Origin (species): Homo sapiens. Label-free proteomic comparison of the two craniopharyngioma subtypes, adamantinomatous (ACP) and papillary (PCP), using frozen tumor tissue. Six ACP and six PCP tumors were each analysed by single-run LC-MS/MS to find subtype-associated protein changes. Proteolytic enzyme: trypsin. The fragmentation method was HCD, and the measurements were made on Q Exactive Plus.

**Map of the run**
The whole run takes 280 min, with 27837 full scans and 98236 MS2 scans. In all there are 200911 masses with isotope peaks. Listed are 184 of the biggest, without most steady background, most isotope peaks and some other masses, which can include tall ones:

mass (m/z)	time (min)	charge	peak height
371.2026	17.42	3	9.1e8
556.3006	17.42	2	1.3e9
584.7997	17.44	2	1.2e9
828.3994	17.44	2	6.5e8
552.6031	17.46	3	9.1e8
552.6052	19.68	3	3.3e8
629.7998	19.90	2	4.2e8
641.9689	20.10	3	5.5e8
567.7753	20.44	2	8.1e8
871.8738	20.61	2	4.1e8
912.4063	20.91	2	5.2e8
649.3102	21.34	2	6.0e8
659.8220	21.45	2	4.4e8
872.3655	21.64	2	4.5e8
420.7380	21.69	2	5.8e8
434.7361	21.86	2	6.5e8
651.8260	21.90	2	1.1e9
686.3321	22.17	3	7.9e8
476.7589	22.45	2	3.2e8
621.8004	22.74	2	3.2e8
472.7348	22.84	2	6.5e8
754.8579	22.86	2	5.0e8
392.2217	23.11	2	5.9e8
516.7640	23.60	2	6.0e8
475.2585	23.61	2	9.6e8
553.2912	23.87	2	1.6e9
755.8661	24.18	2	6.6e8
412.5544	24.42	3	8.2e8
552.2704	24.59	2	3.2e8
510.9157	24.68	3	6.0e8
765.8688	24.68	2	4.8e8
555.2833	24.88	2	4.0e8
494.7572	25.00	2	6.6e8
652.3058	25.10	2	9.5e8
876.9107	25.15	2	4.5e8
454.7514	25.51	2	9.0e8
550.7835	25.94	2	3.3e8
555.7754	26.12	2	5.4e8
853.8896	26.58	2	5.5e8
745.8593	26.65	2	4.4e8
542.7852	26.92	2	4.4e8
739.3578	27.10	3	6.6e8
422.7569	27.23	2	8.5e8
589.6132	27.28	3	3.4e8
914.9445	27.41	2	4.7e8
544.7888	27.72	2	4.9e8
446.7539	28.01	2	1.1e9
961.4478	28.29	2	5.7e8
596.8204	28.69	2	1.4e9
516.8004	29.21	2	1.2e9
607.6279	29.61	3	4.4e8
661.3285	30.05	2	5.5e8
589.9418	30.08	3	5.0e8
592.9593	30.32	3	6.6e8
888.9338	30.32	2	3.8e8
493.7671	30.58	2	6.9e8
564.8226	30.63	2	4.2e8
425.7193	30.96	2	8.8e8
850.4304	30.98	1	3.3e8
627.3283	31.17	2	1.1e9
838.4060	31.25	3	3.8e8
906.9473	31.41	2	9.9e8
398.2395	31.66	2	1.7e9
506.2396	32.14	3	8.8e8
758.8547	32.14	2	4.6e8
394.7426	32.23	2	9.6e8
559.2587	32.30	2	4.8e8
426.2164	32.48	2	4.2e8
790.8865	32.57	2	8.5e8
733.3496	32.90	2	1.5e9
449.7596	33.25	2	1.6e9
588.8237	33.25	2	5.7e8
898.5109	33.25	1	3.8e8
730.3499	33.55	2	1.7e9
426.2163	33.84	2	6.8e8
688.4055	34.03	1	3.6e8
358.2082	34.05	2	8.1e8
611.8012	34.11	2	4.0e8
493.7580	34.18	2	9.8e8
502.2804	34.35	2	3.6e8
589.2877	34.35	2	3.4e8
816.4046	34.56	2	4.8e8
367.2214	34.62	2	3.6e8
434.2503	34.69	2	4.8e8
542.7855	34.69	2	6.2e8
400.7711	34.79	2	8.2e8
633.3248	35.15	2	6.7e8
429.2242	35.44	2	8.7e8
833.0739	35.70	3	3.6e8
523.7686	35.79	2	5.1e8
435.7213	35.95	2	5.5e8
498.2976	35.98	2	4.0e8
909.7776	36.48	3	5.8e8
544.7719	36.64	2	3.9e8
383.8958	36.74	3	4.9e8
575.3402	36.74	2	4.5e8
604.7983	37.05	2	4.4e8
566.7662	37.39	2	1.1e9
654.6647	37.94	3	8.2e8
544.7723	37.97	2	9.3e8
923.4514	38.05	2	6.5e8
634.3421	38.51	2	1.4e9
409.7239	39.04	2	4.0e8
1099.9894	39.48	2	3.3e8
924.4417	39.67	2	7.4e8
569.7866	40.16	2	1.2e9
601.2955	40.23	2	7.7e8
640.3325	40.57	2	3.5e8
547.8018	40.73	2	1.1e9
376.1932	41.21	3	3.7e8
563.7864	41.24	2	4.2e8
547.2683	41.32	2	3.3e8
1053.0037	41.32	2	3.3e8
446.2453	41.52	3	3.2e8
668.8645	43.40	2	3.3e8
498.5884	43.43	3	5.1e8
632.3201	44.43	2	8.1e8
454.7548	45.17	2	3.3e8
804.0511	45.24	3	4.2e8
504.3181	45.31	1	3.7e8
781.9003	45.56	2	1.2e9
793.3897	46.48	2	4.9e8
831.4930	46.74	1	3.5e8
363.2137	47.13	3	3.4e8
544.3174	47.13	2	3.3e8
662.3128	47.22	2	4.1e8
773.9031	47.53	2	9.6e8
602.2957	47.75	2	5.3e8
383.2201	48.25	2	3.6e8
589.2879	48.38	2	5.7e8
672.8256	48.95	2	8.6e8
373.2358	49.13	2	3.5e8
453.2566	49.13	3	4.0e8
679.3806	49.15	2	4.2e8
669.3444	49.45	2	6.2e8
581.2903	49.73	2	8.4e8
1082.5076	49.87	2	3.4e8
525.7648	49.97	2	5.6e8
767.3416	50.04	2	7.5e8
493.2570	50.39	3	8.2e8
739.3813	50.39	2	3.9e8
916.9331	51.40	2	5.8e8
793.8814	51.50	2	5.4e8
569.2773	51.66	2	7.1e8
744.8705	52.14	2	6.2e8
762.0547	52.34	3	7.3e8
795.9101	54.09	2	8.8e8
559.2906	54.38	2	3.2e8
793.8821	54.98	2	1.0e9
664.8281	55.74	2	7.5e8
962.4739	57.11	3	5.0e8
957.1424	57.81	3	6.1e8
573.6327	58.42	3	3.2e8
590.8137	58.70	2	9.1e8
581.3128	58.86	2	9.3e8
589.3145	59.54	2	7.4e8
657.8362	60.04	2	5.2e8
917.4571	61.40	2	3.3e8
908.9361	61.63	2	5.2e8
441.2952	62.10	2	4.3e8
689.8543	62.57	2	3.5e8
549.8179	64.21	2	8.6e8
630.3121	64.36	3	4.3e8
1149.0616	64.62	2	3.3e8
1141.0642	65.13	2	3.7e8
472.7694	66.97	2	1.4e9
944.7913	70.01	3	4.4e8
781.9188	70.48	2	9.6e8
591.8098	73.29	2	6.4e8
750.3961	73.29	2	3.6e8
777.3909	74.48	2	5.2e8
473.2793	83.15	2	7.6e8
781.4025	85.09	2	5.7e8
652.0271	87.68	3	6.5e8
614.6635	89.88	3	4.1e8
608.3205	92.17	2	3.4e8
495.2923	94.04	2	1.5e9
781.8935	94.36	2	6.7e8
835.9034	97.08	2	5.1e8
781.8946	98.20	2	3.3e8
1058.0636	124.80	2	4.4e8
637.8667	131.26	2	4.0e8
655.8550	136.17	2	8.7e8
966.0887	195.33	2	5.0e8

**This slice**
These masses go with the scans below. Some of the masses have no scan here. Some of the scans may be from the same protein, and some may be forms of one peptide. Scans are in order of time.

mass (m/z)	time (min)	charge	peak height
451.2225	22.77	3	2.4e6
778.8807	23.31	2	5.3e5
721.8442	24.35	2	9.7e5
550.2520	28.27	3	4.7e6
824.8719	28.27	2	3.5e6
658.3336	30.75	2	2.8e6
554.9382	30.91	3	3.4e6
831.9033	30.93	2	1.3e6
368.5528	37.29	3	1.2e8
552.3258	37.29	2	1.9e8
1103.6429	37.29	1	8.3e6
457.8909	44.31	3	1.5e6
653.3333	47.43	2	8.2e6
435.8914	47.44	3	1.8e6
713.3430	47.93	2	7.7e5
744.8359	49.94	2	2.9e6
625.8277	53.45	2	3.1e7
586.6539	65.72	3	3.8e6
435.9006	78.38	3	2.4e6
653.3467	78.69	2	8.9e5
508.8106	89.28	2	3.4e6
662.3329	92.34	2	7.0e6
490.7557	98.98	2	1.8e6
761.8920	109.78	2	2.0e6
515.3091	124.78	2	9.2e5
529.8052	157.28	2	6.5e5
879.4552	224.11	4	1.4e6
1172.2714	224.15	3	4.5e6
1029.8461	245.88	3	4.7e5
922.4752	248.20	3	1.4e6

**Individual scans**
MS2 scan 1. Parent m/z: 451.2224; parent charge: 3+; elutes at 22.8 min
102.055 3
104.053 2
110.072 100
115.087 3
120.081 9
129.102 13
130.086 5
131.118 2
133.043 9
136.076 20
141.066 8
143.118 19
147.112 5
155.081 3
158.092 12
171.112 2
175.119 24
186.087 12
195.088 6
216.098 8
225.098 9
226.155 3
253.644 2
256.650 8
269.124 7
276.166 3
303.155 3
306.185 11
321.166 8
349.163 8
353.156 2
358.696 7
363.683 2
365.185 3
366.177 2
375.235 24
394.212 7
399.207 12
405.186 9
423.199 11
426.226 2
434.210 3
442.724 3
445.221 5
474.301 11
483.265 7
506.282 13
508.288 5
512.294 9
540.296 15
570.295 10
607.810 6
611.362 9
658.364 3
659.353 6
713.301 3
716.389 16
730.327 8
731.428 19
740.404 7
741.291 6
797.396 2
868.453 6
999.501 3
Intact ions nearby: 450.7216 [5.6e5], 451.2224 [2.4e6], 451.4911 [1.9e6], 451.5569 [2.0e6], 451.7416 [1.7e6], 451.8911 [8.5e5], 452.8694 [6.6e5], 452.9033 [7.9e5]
Peak assignments:
175.119,y1
375.235,y3
474.301,y4
611.362,y5
306.185,y5^2+
740.404,y6
868.453,y7
999.501,y8
225.098,b2
353.156,b3
741.291,b6
158.092,y1-NH3
426.226,y7-NH3^2+
713.301,a6
445.221,parent-H2O^3+
216.098,internal SQ
366.177,internal EHV
102.055,imm. E
104.053,imm. M
110.072,imm. H
Suggested sequence: HSQMQEHVSLR
Est. probability: 0.99

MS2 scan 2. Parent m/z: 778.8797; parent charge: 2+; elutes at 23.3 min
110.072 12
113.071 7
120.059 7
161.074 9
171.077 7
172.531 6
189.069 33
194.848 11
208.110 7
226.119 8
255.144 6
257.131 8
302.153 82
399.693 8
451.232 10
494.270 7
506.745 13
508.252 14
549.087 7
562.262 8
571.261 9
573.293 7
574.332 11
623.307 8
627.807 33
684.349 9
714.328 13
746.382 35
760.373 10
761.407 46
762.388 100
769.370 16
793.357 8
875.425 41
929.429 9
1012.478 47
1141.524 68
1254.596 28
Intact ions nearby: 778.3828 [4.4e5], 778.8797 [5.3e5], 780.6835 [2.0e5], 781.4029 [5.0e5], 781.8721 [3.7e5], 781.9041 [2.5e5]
Peak assignments: no ion series assigned
Suggested sequence: no reliable match

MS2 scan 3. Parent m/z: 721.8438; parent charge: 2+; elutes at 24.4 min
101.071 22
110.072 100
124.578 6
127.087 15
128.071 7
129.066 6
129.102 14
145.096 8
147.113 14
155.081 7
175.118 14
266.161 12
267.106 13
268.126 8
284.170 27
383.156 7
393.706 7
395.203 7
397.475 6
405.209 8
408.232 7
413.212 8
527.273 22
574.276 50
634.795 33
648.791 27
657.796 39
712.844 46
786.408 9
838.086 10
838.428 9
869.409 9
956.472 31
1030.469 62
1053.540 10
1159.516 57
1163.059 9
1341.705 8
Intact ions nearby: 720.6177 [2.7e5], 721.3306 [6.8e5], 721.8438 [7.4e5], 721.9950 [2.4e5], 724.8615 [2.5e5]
Peak assignments:
147.113,y1
284.170,y2
413.212,y3
869.409,y7
574.276,b5
1030.469,b9
1159.516,b10
648.791,b11^2+
129.102,y1-H2O
266.161,y2-H2O
395.203,y3-H2O
634.795,y11-H2O^2+
712.844,parent-H2O^2+
267.106,internal EH
110.072,imm. H
Suggested sequence: RVTGC[Carbamidomethyl]PPFDEHK
Est. probability: 0.90

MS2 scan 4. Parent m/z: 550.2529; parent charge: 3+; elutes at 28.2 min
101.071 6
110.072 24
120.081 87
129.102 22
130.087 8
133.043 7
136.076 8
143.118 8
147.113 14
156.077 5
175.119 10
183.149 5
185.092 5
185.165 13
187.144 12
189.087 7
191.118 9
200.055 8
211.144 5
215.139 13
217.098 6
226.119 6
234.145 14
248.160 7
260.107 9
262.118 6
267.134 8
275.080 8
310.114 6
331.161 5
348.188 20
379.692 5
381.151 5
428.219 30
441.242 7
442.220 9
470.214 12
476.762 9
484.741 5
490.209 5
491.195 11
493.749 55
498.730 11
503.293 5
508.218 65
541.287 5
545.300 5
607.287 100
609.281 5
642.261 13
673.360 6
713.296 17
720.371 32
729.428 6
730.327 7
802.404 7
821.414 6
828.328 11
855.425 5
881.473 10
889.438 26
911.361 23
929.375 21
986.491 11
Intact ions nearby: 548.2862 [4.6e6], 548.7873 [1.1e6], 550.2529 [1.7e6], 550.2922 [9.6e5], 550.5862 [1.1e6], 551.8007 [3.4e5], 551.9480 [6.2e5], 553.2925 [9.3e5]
Peak assignments:
147.113,y1
234.145,y2
348.188,y3
508.218,y4
607.287,y5
720.371,y6
821.414,y7
262.118,b2
470.214,b4
642.261,b6
713.296,b7
828.328,b8
929.375,b9
129.102,y1-H2O
130.087,y1-NH3
331.161,y3-NH3
490.209,y4-H2O
491.195,y4-NH3
911.361,b9-H2O
442.220,a4
187.144,internal TI-CO
215.139,internal TI
260.107,internal VC[Carbamidomethyl]
275.080,internal C[Carbamidomethyl]N
310.114,internal HGD
381.151,internal AHGD
110.072,imm. H
120.081,imm. F
133.043,imm. C(cam)
Suggested sequence: FNAHGDAN[Deamidated]TIVC[Carbamidomethyl]NSK
Est. probability: 0.99

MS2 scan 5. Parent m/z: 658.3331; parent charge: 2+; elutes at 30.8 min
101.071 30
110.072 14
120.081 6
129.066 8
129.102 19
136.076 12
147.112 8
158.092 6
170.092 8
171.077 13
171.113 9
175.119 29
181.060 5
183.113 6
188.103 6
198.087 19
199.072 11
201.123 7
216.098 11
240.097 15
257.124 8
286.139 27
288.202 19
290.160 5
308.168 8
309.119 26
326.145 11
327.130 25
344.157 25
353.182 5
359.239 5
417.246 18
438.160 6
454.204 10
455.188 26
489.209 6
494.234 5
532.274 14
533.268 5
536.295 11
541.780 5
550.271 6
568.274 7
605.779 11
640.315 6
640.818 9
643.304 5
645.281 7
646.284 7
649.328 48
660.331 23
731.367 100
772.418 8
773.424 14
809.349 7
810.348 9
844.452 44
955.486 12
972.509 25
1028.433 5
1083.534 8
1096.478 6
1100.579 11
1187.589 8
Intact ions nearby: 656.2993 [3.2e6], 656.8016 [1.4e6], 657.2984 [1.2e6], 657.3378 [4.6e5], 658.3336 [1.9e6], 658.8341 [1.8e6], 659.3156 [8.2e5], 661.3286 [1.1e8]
Peak assignments:
175.119,y1
288.202,y2
417.246,y3
532.274,y4
660.331,y5
731.367,y6
844.452,y7
972.509,y8
1100.579,y9
216.098,b2
344.157,b3
158.092,y1-NH3
643.304,y5-NH3
955.486,y8-NH3
1083.534,y9-NH3
541.780,y9-H2O^2+
198.087,b2-H2O
199.072,b2-NH3
326.145,b3-H2O
327.130,b3-NH3
454.204,b4-H2O
455.188,b4-NH3
568.274,b5-NH3
101.071,a1
188.103,a2
649.328,parent-H2O^2+
257.124,internal QQ
Suggested sequence: QSQQIAQDELR
Est. probability: 0.99

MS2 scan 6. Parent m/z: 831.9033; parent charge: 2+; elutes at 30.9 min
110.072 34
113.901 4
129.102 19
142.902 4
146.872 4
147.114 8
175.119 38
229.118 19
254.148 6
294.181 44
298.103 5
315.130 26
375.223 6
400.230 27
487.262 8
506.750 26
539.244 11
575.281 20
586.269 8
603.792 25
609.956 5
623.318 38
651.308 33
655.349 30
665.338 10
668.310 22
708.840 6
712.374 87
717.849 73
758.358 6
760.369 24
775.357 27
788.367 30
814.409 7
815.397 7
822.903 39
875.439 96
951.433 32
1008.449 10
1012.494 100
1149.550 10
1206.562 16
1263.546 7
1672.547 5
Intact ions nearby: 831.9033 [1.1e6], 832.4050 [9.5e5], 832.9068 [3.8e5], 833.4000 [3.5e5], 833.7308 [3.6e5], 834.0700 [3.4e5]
Peak assignments:
175.119,y1
400.230,y3
487.262,y4
655.349,y6
712.374,y7
875.439,y8
1012.494,y9
506.750,y9^2+
1149.550,y10
575.281,y10^2+
1206.562,y11
603.792,y11^2+
668.310,y12^2+
717.849,y13^2+
775.357,y14^2+
229.118,b2
651.308,b6
788.367,b7
951.433,b8
1008.449,b9
708.840,y13-H2O^2+
623.318,a6
760.369,a7
822.903,parent-H2O^2+
110.072,imm. H
Suggested sequence: IDVEGHHYGPASPQR
Est. probability: 0.99

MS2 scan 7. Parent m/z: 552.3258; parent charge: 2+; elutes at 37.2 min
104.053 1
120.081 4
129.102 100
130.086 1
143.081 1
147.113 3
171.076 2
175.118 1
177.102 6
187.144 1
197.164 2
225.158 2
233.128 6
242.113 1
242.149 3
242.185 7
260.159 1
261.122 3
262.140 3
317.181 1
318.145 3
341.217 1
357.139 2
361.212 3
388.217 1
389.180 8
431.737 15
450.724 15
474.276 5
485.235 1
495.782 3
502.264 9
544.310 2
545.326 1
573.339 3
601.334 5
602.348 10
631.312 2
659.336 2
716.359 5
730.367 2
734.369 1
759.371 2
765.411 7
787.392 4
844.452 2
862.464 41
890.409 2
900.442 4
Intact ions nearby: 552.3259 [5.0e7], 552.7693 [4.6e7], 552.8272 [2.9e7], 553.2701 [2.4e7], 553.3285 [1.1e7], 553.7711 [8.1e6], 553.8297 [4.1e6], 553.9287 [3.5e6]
Peak assignments:
147.113,y1
262.140,y2
361.212,y3
545.326,y5
602.348,y6
765.411,y7
862.464,y8
431.737,y8^2+
495.782,y9^2+
242.185,b2
129.102,y1-H2O
130.086,y1-NH3
844.452,y8-H2O
225.158,b2-NH3
242.149,internal GAL
318.145,internal PYG
341.217,internal GALV
389.180,internal PYGA
502.264,internal PYGAL
601.334,internal PYGALV
Suggested sequence: LKPYGALVDK
Est. probability: 0.99

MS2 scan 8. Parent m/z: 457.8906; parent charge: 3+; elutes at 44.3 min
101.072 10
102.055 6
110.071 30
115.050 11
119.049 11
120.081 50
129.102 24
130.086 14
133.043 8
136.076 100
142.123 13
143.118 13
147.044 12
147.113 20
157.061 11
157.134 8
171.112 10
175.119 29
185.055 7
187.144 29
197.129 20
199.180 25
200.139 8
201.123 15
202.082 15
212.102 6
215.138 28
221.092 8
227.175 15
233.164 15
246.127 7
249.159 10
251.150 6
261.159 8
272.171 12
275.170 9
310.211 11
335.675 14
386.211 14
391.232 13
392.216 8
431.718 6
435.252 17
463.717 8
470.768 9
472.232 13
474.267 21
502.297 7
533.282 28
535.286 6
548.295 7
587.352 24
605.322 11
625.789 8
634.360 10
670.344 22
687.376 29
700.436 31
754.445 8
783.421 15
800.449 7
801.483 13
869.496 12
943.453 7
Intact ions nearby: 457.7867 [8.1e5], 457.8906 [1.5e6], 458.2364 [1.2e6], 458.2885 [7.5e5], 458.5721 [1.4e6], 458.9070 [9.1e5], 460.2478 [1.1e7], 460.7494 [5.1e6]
Peak assignments:
175.119,y1
272.171,y2
386.211,y3
533.282,y4
670.344,y5
335.675,y5^2+
783.421,y6
392.216,y6^2+
943.453,y7
472.232,y7^2+
202.082,b2
463.717,y7-NH3^2+
185.055,b2-NH3
110.071,imm. H
120.081,imm. F
133.043,imm. C(cam)
Suggested sequence: SNNLC[Carbamidomethyl]LHFNPR
Est. probability: 0.99

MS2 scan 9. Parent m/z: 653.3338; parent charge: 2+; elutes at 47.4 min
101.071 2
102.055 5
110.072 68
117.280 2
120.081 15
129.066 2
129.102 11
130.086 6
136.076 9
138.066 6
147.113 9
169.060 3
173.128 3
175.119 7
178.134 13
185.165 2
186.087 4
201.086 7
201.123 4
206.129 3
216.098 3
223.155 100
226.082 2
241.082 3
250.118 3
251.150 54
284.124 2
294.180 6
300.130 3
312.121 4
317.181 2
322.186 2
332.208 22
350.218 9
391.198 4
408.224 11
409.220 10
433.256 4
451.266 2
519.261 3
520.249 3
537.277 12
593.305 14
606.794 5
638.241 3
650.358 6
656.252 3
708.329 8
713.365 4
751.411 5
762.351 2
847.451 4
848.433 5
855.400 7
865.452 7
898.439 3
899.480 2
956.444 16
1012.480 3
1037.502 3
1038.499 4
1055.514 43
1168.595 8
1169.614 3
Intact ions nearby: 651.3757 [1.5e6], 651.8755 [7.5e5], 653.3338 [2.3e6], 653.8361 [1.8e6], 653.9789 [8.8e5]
Peak assignments:
147.113,y1
294.180,y2
408.224,y3
593.305,y5
708.329,y6
855.400,y7
956.444,y8
1055.514,y9
1168.595,y10
251.150,b2
350.218,b3
451.266,b4
713.365,b6
898.439,b8
1012.480,b9
129.102,y1-H2O
130.086,y1-NH3
391.198,y3-NH3
519.261,y4-NH3
1037.502,y9-H2O
1038.499,y9-NH3
332.208,b3-H2O
433.256,b4-H2O
223.155,a2
173.128,internal VT-CO
186.087,internal GQ
201.123,internal VT
300.130,internal GQN
101.071,imm. Q
110.072,imm. H
120.081,imm. F
Suggested sequence: HIVTFDGQNFK
Est. probability: 0.99

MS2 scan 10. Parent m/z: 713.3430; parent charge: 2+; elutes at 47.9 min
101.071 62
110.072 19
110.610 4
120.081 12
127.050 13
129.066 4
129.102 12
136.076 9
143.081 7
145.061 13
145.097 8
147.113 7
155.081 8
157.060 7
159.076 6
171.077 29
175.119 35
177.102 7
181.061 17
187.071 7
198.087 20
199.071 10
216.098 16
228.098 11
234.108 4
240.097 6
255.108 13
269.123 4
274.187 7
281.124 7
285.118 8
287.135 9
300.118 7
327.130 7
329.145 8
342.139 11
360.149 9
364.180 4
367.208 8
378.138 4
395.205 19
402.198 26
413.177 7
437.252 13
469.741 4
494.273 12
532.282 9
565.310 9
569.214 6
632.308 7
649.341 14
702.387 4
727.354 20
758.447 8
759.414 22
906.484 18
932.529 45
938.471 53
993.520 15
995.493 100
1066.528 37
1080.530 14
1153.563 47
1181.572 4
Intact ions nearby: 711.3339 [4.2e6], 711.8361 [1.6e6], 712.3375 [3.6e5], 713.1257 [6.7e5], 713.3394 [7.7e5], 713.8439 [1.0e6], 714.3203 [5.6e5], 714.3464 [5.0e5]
Peak assignments:
147.113,y1
995.493,y9
216.098,b2
129.102,y1-H2O
198.087,b2-H2O
199.071,b2-NH3
285.118,b3-H2O
413.177,b4-H2O
101.071,imm. Q
Suggested sequence: TNSQKGASSTWMK
Est. probability: 0.90

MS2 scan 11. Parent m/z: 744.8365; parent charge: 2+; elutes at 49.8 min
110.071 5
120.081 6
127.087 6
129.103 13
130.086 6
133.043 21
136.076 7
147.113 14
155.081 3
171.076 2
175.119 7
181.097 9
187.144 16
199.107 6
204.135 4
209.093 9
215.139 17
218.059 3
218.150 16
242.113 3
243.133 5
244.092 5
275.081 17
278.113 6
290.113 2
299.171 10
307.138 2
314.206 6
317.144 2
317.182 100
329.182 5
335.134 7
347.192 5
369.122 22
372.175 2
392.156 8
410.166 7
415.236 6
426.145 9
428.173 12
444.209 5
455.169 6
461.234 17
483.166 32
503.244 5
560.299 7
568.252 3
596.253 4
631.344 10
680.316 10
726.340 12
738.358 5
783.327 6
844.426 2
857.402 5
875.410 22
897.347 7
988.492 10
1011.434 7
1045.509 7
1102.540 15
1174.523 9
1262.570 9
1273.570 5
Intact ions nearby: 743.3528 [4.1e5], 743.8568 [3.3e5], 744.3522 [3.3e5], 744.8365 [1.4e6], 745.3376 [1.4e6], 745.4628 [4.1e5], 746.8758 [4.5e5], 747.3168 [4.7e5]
Peak assignments:
147.113,y1
218.150,y2
347.192,y3
461.234,y4
560.299,y5
631.344,y6
875.410,y8
988.492,y9
1045.509,y10
1102.540,y11
1262.570,y12
680.316,y13^2+
129.103,y1-H2O
130.086,y1-NH3
329.182,y3-H2O
444.209,y4-NH3
857.402,y8-H2O
209.093,b2-H2O
369.122,b3-H2O
426.145,b4-H2O
483.166,b5-H2O
596.253,b6-H2O
199.107,a2
275.081,internal C[Carbamidomethyl]GG
133.043,imm. C(cam)
Suggested sequence: EPC[Carbamidomethyl]GGLEDAVNEAK
Est. probability: 0.99

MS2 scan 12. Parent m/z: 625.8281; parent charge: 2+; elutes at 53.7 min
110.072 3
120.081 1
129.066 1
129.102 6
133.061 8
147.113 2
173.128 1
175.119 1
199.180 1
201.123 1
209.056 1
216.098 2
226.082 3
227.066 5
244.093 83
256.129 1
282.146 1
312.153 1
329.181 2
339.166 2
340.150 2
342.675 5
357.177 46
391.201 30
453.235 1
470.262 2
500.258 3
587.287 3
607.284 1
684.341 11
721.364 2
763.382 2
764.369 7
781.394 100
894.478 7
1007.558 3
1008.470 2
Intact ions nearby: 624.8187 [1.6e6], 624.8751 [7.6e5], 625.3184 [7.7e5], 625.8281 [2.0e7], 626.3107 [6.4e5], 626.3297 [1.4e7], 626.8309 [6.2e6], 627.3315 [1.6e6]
Peak assignments:
175.119,y1
500.258,y4
587.287,y5
684.341,y6
342.675,y6^2+
781.394,y7
391.201,y7^2+
894.478,y8
1007.558,y9
244.093,b2
357.177,b3
470.262,b4
763.382,y7-H2O
764.369,y7-NH3
226.082,b2-H2O
227.066,b2-NH3
339.166,b3-H2O
340.150,b3-NH3
453.235,b4-NH3
216.098,a2
329.181,a3
282.146,internal PPS
607.284,internal PPSPNN
Suggested sequence: DQLLPPSPNNR
Est. probability: 0.99

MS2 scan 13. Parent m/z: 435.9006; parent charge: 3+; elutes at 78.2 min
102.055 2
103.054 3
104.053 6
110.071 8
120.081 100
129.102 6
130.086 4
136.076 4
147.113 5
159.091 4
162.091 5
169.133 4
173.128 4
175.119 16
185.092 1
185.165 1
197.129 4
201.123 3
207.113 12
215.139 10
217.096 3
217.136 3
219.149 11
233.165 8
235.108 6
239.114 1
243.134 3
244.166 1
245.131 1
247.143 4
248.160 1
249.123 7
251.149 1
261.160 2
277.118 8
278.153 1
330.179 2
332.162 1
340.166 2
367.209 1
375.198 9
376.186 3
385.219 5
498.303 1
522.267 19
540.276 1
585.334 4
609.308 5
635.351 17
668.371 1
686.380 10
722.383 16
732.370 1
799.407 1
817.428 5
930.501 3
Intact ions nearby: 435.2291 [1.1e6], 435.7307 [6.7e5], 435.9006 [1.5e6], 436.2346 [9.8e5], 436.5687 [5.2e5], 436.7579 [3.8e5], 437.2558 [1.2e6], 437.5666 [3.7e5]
Peak assignments:
147.113,y1
248.160,y2
385.219,y3
498.303,y4
585.334,y5
686.380,y6
817.428,y7
930.501,y8
247.143,b2
376.186,b3
129.102,y1-H2O
130.086,y1-NH3
367.209,y3-H2O
668.371,y6-H2O
799.407,y7-H2O
219.149,a2
173.128,internal SL-CO
201.123,internal SL
215.139,internal EL-CO
217.136,internal LM-CO
239.114,internal HT
243.134,internal EL
245.131,internal LM
249.123,internal FE-CO
251.149,internal LH
277.118,internal FE
102.055,imm. E
104.053,imm. M
110.071,imm. H
120.081,imm. F
Suggested sequence: VFELMTSLHTK
Est. probability: 0.99

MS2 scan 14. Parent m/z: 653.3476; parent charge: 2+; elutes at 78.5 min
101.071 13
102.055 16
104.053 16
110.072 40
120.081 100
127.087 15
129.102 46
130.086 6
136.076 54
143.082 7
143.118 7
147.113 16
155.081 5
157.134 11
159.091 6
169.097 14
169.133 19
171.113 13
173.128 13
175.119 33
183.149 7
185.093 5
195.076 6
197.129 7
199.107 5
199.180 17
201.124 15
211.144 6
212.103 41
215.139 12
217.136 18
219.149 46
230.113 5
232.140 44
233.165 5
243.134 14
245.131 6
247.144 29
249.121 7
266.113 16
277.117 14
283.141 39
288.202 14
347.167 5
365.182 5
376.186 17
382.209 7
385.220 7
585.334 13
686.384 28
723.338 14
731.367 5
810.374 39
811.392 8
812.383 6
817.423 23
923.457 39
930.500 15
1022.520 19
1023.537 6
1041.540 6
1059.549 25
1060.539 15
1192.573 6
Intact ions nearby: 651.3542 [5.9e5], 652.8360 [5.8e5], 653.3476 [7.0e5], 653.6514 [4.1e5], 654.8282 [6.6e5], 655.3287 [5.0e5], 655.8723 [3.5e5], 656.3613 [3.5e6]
The same neutral mass as scan 13, in a different charge state and at about the same time. Shared peaks include scan 13's b2, b3, y1, y3, y5, y6, y7 and y8.
Peak assignments:
147.113,y1
385.220,y3
585.334,y5
686.384,y6
817.423,y7
930.500,y8
1059.549,y9
247.144,b2
376.186,b3
129.102,y1-H2O
130.086,y1-NH3
1041.540,y9-H2O
219.149,a2
102.055,imm. E
104.053,imm. M
110.072,imm. H
120.081,imm. F
Suggested sequence: VFELMTSLHTK
Est. probability: 0.99

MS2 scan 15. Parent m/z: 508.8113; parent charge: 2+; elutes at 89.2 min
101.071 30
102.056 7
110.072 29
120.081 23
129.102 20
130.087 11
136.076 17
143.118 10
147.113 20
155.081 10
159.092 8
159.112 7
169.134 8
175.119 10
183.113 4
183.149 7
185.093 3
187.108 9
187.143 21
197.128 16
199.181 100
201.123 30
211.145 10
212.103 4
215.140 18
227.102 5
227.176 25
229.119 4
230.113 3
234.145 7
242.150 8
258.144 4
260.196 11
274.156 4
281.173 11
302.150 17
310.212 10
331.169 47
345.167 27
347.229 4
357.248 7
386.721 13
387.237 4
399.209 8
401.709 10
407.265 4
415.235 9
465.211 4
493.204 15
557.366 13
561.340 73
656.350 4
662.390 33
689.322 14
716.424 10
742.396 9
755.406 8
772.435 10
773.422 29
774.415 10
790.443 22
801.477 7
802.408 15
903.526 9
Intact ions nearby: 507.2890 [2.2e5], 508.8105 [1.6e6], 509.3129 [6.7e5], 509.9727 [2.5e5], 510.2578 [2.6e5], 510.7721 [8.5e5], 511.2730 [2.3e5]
Peak assignments:
147.113,y1
260.196,y2
407.265,y3
561.340,y5
281.173,y5^2+
662.390,y6
790.443,y7
903.526,y8
227.176,b2
129.102,y1-H2O
130.087,y1-NH3
772.435,y7-H2O
773.422,y7-NH3
386.721,y7-H2O^2+
199.181,a2
155.081,internal PG
212.103,internal QT-H2O
230.113,internal QT
242.150,internal LQ
302.150,internal PGF
415.235,internal PGFL
101.071,imm. Q
120.081,imm. F
Suggested sequence: LLQTPGFLK
Est. probability: 0.99

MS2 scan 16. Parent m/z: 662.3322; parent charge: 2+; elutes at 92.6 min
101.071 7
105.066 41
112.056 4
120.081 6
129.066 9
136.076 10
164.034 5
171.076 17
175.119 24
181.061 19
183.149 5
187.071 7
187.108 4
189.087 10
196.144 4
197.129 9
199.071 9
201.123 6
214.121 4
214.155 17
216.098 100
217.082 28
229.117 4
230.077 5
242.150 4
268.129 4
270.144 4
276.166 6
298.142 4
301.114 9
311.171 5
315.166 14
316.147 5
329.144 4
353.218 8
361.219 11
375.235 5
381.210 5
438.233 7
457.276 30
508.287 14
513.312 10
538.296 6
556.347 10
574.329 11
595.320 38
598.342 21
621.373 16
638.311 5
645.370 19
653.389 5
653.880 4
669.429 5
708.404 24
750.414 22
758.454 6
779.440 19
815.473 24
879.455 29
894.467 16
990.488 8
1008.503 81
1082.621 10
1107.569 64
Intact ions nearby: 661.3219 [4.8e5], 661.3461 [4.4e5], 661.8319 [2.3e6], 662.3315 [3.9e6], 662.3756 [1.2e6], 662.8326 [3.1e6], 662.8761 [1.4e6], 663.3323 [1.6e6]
Peak assignments:
175.119,y1
276.166,y2
375.235,y3
538.296,y4
595.320,y5
708.404,y6
779.440,y7
894.467,y8
1008.503,y9
1107.569,y10
217.082,b2
316.147,b3
199.071,b2-H2O
298.142,b3-H2O
189.087,a2
242.150,internal ALG
301.114,internal NDA
329.144,internal DVN
136.076,imm. Y
Suggested sequence: TDVNDALGYVTR
Est. probability: 0.99
Probably mixed in: SQVEEELFSVR, charge 2, m/z 661.83; its peaks: b2 216.098, b3 315.166, y3 361.219, y4 508.287, y5 621.373, y6 750.414, y7 879.455

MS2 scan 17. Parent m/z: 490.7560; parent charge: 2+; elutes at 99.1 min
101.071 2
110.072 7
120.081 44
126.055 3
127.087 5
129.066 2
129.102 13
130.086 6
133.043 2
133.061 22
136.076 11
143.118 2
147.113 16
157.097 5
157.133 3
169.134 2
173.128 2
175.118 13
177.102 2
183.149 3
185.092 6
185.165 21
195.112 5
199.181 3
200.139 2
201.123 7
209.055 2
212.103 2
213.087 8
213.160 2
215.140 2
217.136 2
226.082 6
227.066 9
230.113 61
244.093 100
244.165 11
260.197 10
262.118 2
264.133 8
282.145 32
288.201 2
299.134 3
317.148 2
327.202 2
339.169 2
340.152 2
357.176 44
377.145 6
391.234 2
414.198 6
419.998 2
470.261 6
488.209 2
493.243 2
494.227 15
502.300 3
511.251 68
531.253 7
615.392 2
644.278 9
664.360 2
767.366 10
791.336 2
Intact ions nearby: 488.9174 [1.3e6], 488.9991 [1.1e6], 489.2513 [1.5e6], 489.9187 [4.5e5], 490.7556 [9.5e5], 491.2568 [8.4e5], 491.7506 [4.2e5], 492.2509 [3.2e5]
Relative to scan 12, this peptide measures about 270.14 Da lighter. Recurring here: that scan's b2, b3 and b4. Moved by the same mass: scan 12's y4 to 230.113 (y2 here), y5 to 317.148 (y3 here), y6 to 414.198 (y4 here), y7 to 511.251 (y5 here).
Peak assignments:
133.061,y1
230.113,y2
317.148,y3
414.198,y4
511.251,y5
244.093,b2
357.176,b3
470.261,b4
664.360,b6
212.103,y2-H2O
213.087,y2-NH3
299.134,y3-H2O
493.243,y5-H2O
494.227,y5-NH3
226.082,b2-H2O
227.066,b2-NH3
339.169,b3-H2O
340.152,b3-NH3
157.097,internal PS-CO
185.092,internal PS
195.112,internal PP
264.133,internal PPS-H2O
282.145,internal PPS
101.071,imm. Q
Suggested sequence: DQLLPPSPN
Est. probability: 0.99

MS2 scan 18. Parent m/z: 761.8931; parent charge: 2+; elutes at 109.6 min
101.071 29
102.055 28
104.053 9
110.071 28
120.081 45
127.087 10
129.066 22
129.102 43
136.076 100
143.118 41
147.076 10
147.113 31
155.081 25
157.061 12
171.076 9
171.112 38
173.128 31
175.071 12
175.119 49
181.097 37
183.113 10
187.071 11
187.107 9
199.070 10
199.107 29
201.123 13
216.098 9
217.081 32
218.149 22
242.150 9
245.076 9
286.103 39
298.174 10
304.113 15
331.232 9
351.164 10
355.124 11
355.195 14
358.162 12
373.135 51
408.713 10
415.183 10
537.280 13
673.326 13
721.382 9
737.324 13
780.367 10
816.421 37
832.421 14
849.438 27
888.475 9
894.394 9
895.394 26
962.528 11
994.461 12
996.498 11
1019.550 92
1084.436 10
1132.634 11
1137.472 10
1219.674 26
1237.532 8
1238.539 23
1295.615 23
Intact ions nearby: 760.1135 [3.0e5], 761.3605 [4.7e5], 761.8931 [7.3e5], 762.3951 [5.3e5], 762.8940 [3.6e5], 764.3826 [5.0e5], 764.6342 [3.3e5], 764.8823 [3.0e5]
Peak assignments:
147.113,y1
218.149,y2
331.232,y3
721.382,y6
849.438,y7
962.528,y8
1019.550,y9
1132.634,y10
1219.674,y11
175.071,b2
304.113,b3
129.102,y1-H2O
201.123,y2-NH3
832.421,y7-NH3
157.061,b2-H2O
286.103,b3-H2O
373.135,b4-H2O
147.076,a2
101.071,imm. Q
102.055,imm. E
120.081,imm. F
Suggested sequence: SSESIGLQNFEIAK
Est. probability: 0.99

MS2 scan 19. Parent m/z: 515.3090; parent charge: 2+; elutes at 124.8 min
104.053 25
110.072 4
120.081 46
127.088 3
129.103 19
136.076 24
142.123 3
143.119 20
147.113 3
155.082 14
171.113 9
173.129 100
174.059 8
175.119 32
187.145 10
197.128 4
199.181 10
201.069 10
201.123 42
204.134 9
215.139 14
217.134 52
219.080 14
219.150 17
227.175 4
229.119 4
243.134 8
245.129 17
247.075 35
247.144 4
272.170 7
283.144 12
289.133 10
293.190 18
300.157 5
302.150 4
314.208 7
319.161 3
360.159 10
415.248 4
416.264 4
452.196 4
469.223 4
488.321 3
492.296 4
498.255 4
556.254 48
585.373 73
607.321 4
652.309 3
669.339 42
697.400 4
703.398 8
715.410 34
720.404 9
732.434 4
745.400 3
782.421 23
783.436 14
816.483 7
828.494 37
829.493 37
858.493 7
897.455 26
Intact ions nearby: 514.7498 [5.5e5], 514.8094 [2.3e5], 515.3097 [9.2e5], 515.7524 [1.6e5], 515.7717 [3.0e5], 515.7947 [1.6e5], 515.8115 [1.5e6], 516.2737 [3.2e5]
Peak assignments:
175.119,y1
488.321,y4
585.373,y5
293.190,y5^2+
732.434,y6
829.493,y7
415.248,y7^2+
201.123,b2
715.410,y6-NH3
173.129,a2
314.208,internal TVL
120.081,imm. F
Suggested sequence: SLPFPTVLR
Est. probability: 0.98
Probably mixed in: MDILSYMR, charge 2, m/z 514.75; its peaks: b2 247.075, b3 360.159, y3 469.223, y4 556.254, y5 669.339, y6 782.421, y7 897.455

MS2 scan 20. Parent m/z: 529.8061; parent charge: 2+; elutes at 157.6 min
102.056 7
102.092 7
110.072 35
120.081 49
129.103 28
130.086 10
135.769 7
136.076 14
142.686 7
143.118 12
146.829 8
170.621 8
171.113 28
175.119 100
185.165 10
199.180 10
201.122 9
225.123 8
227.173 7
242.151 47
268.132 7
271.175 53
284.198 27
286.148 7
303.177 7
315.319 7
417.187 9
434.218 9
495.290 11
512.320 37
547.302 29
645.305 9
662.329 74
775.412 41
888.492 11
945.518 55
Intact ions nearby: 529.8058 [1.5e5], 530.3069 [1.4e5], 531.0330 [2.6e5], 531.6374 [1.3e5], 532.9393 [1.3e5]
Peak assignments:
175.119,y1
303.177,y2
434.218,y3
547.302,y4
662.329,y5
775.412,y6
888.492,y7
945.518,y8
171.113,b2
284.198,b3
286.148,y2-NH3
417.187,y3-NH3
645.305,y5-NH3
143.118,a2
199.180,internal LL-CO
227.173,internal LL
Suggested sequence: IGLLDLMQR
Est. probability: 0.99

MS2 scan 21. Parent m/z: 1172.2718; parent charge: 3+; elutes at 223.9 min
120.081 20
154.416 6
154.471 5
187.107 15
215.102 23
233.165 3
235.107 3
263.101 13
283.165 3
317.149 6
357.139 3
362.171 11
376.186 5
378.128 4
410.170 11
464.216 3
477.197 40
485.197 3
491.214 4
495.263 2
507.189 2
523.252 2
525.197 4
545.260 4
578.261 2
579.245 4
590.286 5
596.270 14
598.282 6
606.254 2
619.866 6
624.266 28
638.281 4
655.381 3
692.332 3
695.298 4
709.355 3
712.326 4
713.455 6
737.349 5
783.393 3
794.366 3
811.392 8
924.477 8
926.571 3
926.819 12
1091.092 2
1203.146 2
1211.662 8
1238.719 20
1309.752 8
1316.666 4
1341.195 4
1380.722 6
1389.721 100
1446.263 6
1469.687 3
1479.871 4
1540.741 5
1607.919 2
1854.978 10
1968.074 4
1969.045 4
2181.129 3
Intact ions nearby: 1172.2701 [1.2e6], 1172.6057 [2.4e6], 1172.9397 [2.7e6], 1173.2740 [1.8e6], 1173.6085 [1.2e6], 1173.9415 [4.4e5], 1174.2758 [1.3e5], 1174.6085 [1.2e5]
Peak assignments:
713.455,y7
926.571,y9
1238.719,y12
619.866,y12^2+
1309.752,y13
655.381,y13^2+
1479.871,y15
1607.919,y16
1854.978,y18
1968.074,y19
1091.092,y21^2+
1211.662,y23^2+
1341.195,y26^2+
1389.721,y27^2+
1446.263,y28^2+
215.102,b2
362.171,b3
477.197,b4
624.266,b5
737.349,b6
1203.146,y23-NH3^2+
1380.722,y27-H2O^2+
606.254,b5-H2O
187.107,a2
596.270,a5
709.355,a6
235.107,internal FD-CO
263.101,internal FD
357.139,internal PGSD
376.186,internal DFI
410.170,internal FDF
485.197,internal PGSDQ
523.252,internal FDFI
598.282,internal PGSDQL
120.081,imm. F
Suggested sequence: DVFDFIPGSDQLNVISC[Carbamidomethyl]QGLAPSQGRPGLSLVK
Est. probability: 0.99

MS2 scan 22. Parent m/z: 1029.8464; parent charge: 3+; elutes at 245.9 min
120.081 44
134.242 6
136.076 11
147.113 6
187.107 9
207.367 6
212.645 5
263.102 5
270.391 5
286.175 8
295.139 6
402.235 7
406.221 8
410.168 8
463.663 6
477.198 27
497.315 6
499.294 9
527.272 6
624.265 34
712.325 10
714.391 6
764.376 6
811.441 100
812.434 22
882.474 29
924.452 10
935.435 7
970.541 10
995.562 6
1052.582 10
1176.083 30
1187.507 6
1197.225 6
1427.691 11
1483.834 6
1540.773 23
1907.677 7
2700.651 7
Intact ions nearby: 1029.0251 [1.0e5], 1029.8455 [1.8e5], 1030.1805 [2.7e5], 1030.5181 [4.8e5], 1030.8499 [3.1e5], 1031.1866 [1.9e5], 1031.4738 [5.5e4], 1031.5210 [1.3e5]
Compared with scan 21, the neutral mass is about 427.28 Da lighter. Recurring here: scan 21's b4 and b5. Moved by the same mass, divided by the ion's charge: that scan's y7 to 286.175 (y3 here), y9 to 499.294 (y5 here), y12 to 811.441 (y8 here), y12^2+ to 406.221 (y8^2+ here), y13 to 882.474 (y9 here).
Peak assignments:
286.175,y3
499.294,y5
714.391,y7
811.441,y8
406.221,y8^2+
882.474,y9
995.562,y10
1052.582,y11
1427.691,y14
1540.773,y15
1176.083,y23^2+
477.198,b4
624.265,b5
187.107,a2
263.102,internal FD
410.168,internal FDF
120.081,imm. F
Suggested sequence: DVFDFIPGSDQLNVISC[Carbamidomethyl]QGLAPSQGRPGL
Est. probability: 0.90

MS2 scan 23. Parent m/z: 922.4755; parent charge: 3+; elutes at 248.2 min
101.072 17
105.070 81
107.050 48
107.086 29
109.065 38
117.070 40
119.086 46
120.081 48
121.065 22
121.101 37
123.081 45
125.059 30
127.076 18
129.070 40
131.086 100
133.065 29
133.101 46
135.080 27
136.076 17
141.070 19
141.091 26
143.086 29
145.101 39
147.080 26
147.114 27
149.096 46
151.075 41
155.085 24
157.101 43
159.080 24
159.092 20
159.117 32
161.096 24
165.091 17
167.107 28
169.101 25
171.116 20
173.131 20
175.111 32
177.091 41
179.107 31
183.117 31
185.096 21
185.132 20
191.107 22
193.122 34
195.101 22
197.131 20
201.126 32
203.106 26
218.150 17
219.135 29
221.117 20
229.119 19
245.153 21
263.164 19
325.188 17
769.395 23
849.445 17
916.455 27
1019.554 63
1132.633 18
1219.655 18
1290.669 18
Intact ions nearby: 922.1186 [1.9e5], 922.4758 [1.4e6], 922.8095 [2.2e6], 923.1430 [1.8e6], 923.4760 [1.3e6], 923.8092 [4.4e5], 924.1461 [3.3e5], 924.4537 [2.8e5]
Relative to scan 18, the neutral mass is about 1242.63 Da heavier. Shared peaks include that scan's y1, y2, y7, y9, y10 and y11.
Peak assignments:
147.114,y1
218.150,y2
849.445,y7
1019.554,y9
1132.633,y10
1219.655,y11
769.395,b7
916.455,b8
201.126,y2-NH3
101.072,imm. Q
120.081,imm. F
Suggested sequence: C[Carbamidomethyl]GPIDLLFVLDSSESIGLQNFEIAK
Est. probability: 0.90

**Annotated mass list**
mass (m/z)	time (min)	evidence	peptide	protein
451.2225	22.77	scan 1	HSQMQEHVSLR	COL6A1
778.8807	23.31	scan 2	unlabelled	-
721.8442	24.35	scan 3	RVTGC[Carbamidomethyl]PPFDEHK	VWF
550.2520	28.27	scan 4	FNAHGDAN[Deamidated]TIVC[Carbamidomethyl]NSK	LGALS1
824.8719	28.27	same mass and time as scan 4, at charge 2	FNAHGDAN[Deamidated]TIVC[Carbamidomethyl]NSK	LGALS1
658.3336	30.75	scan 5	QSQQIAQDELR	VPS11
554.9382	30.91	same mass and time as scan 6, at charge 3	IDVEGHHYGPASPQR	ENPP6
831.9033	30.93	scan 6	IDVEGHHYGPASPQR	ENPP6
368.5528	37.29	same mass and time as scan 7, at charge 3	LKPYGALVDK	COL6A1
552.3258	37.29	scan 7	LKPYGALVDK	COL6A1
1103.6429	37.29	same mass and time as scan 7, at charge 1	LKPYGALVDK	COL6A1
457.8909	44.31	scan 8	SNNLC[Carbamidomethyl]LHFNPR	LGALS1
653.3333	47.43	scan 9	HIVTFDGQNFK	VWF
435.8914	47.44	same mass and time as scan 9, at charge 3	HIVTFDGQNFK	VWF
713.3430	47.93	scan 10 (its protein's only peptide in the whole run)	TNSQKGASSTWMK	CEBPZ (rests on one peptide)
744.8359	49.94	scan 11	EPC[Carbamidomethyl]GGLEDAVNEAK	COL6A1
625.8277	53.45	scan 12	DQLLPPSPNNR	COL6A1
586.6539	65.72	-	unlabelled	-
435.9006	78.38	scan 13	VFELMTSLHTK	PSME1
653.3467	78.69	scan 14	VFELMTSLHTK	PSME1
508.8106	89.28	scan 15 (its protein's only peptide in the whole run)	LLQTPGFLK	DERL3 (rests on one peptide)
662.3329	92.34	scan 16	TDVNDALGYVTR	COL6A1
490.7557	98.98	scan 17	DQLLPPSPN	COL6A1
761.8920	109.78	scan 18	SSESIGLQNFEIAK	COL6A1
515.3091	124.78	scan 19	SLPFPTVLR	TBC1D10C
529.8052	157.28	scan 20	IGLLDLMQR	MACF1
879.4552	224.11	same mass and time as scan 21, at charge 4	DVFDFIPGSDQLNVISC[Carbamidomethyl]QGLAPSQGRPGLSLVK	COL6A1
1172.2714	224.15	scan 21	DVFDFIPGSDQLNVISC[Carbamidomethyl]QGLAPSQGRPGLSLVK	COL6A1
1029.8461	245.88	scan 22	DVFDFIPGSDQLNVISC[Carbamidomethyl]QGLAPSQGRPGL	COL6A1
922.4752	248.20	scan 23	C[Carbamidomethyl]GPIDLLFVLDSSESIGLQNFEIAK	COL6A1

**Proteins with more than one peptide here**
- Scans 1, 7, 11, 12, 16, 17, 18, 21, 22 and 23: 10 peptides of Collagen alpha-1(VI) chain (COL6A1, P12109). These scans cover residues 52-61, 167-180, 611-635, 667-677, 712-722, 758-790 and 914-925 of its 1028 residues.
- Scans 3 and 9: 2 peptides of von Willebrand factor (VWF, P04275). These scans cover residues 1957-1967 and 2689-2700 of its 2813 residues.
- Scans 4 and 8: 2 peptides of Galectin-1 (LGALS1, P09382). These scans cover residues 39-64 of its 135 residues.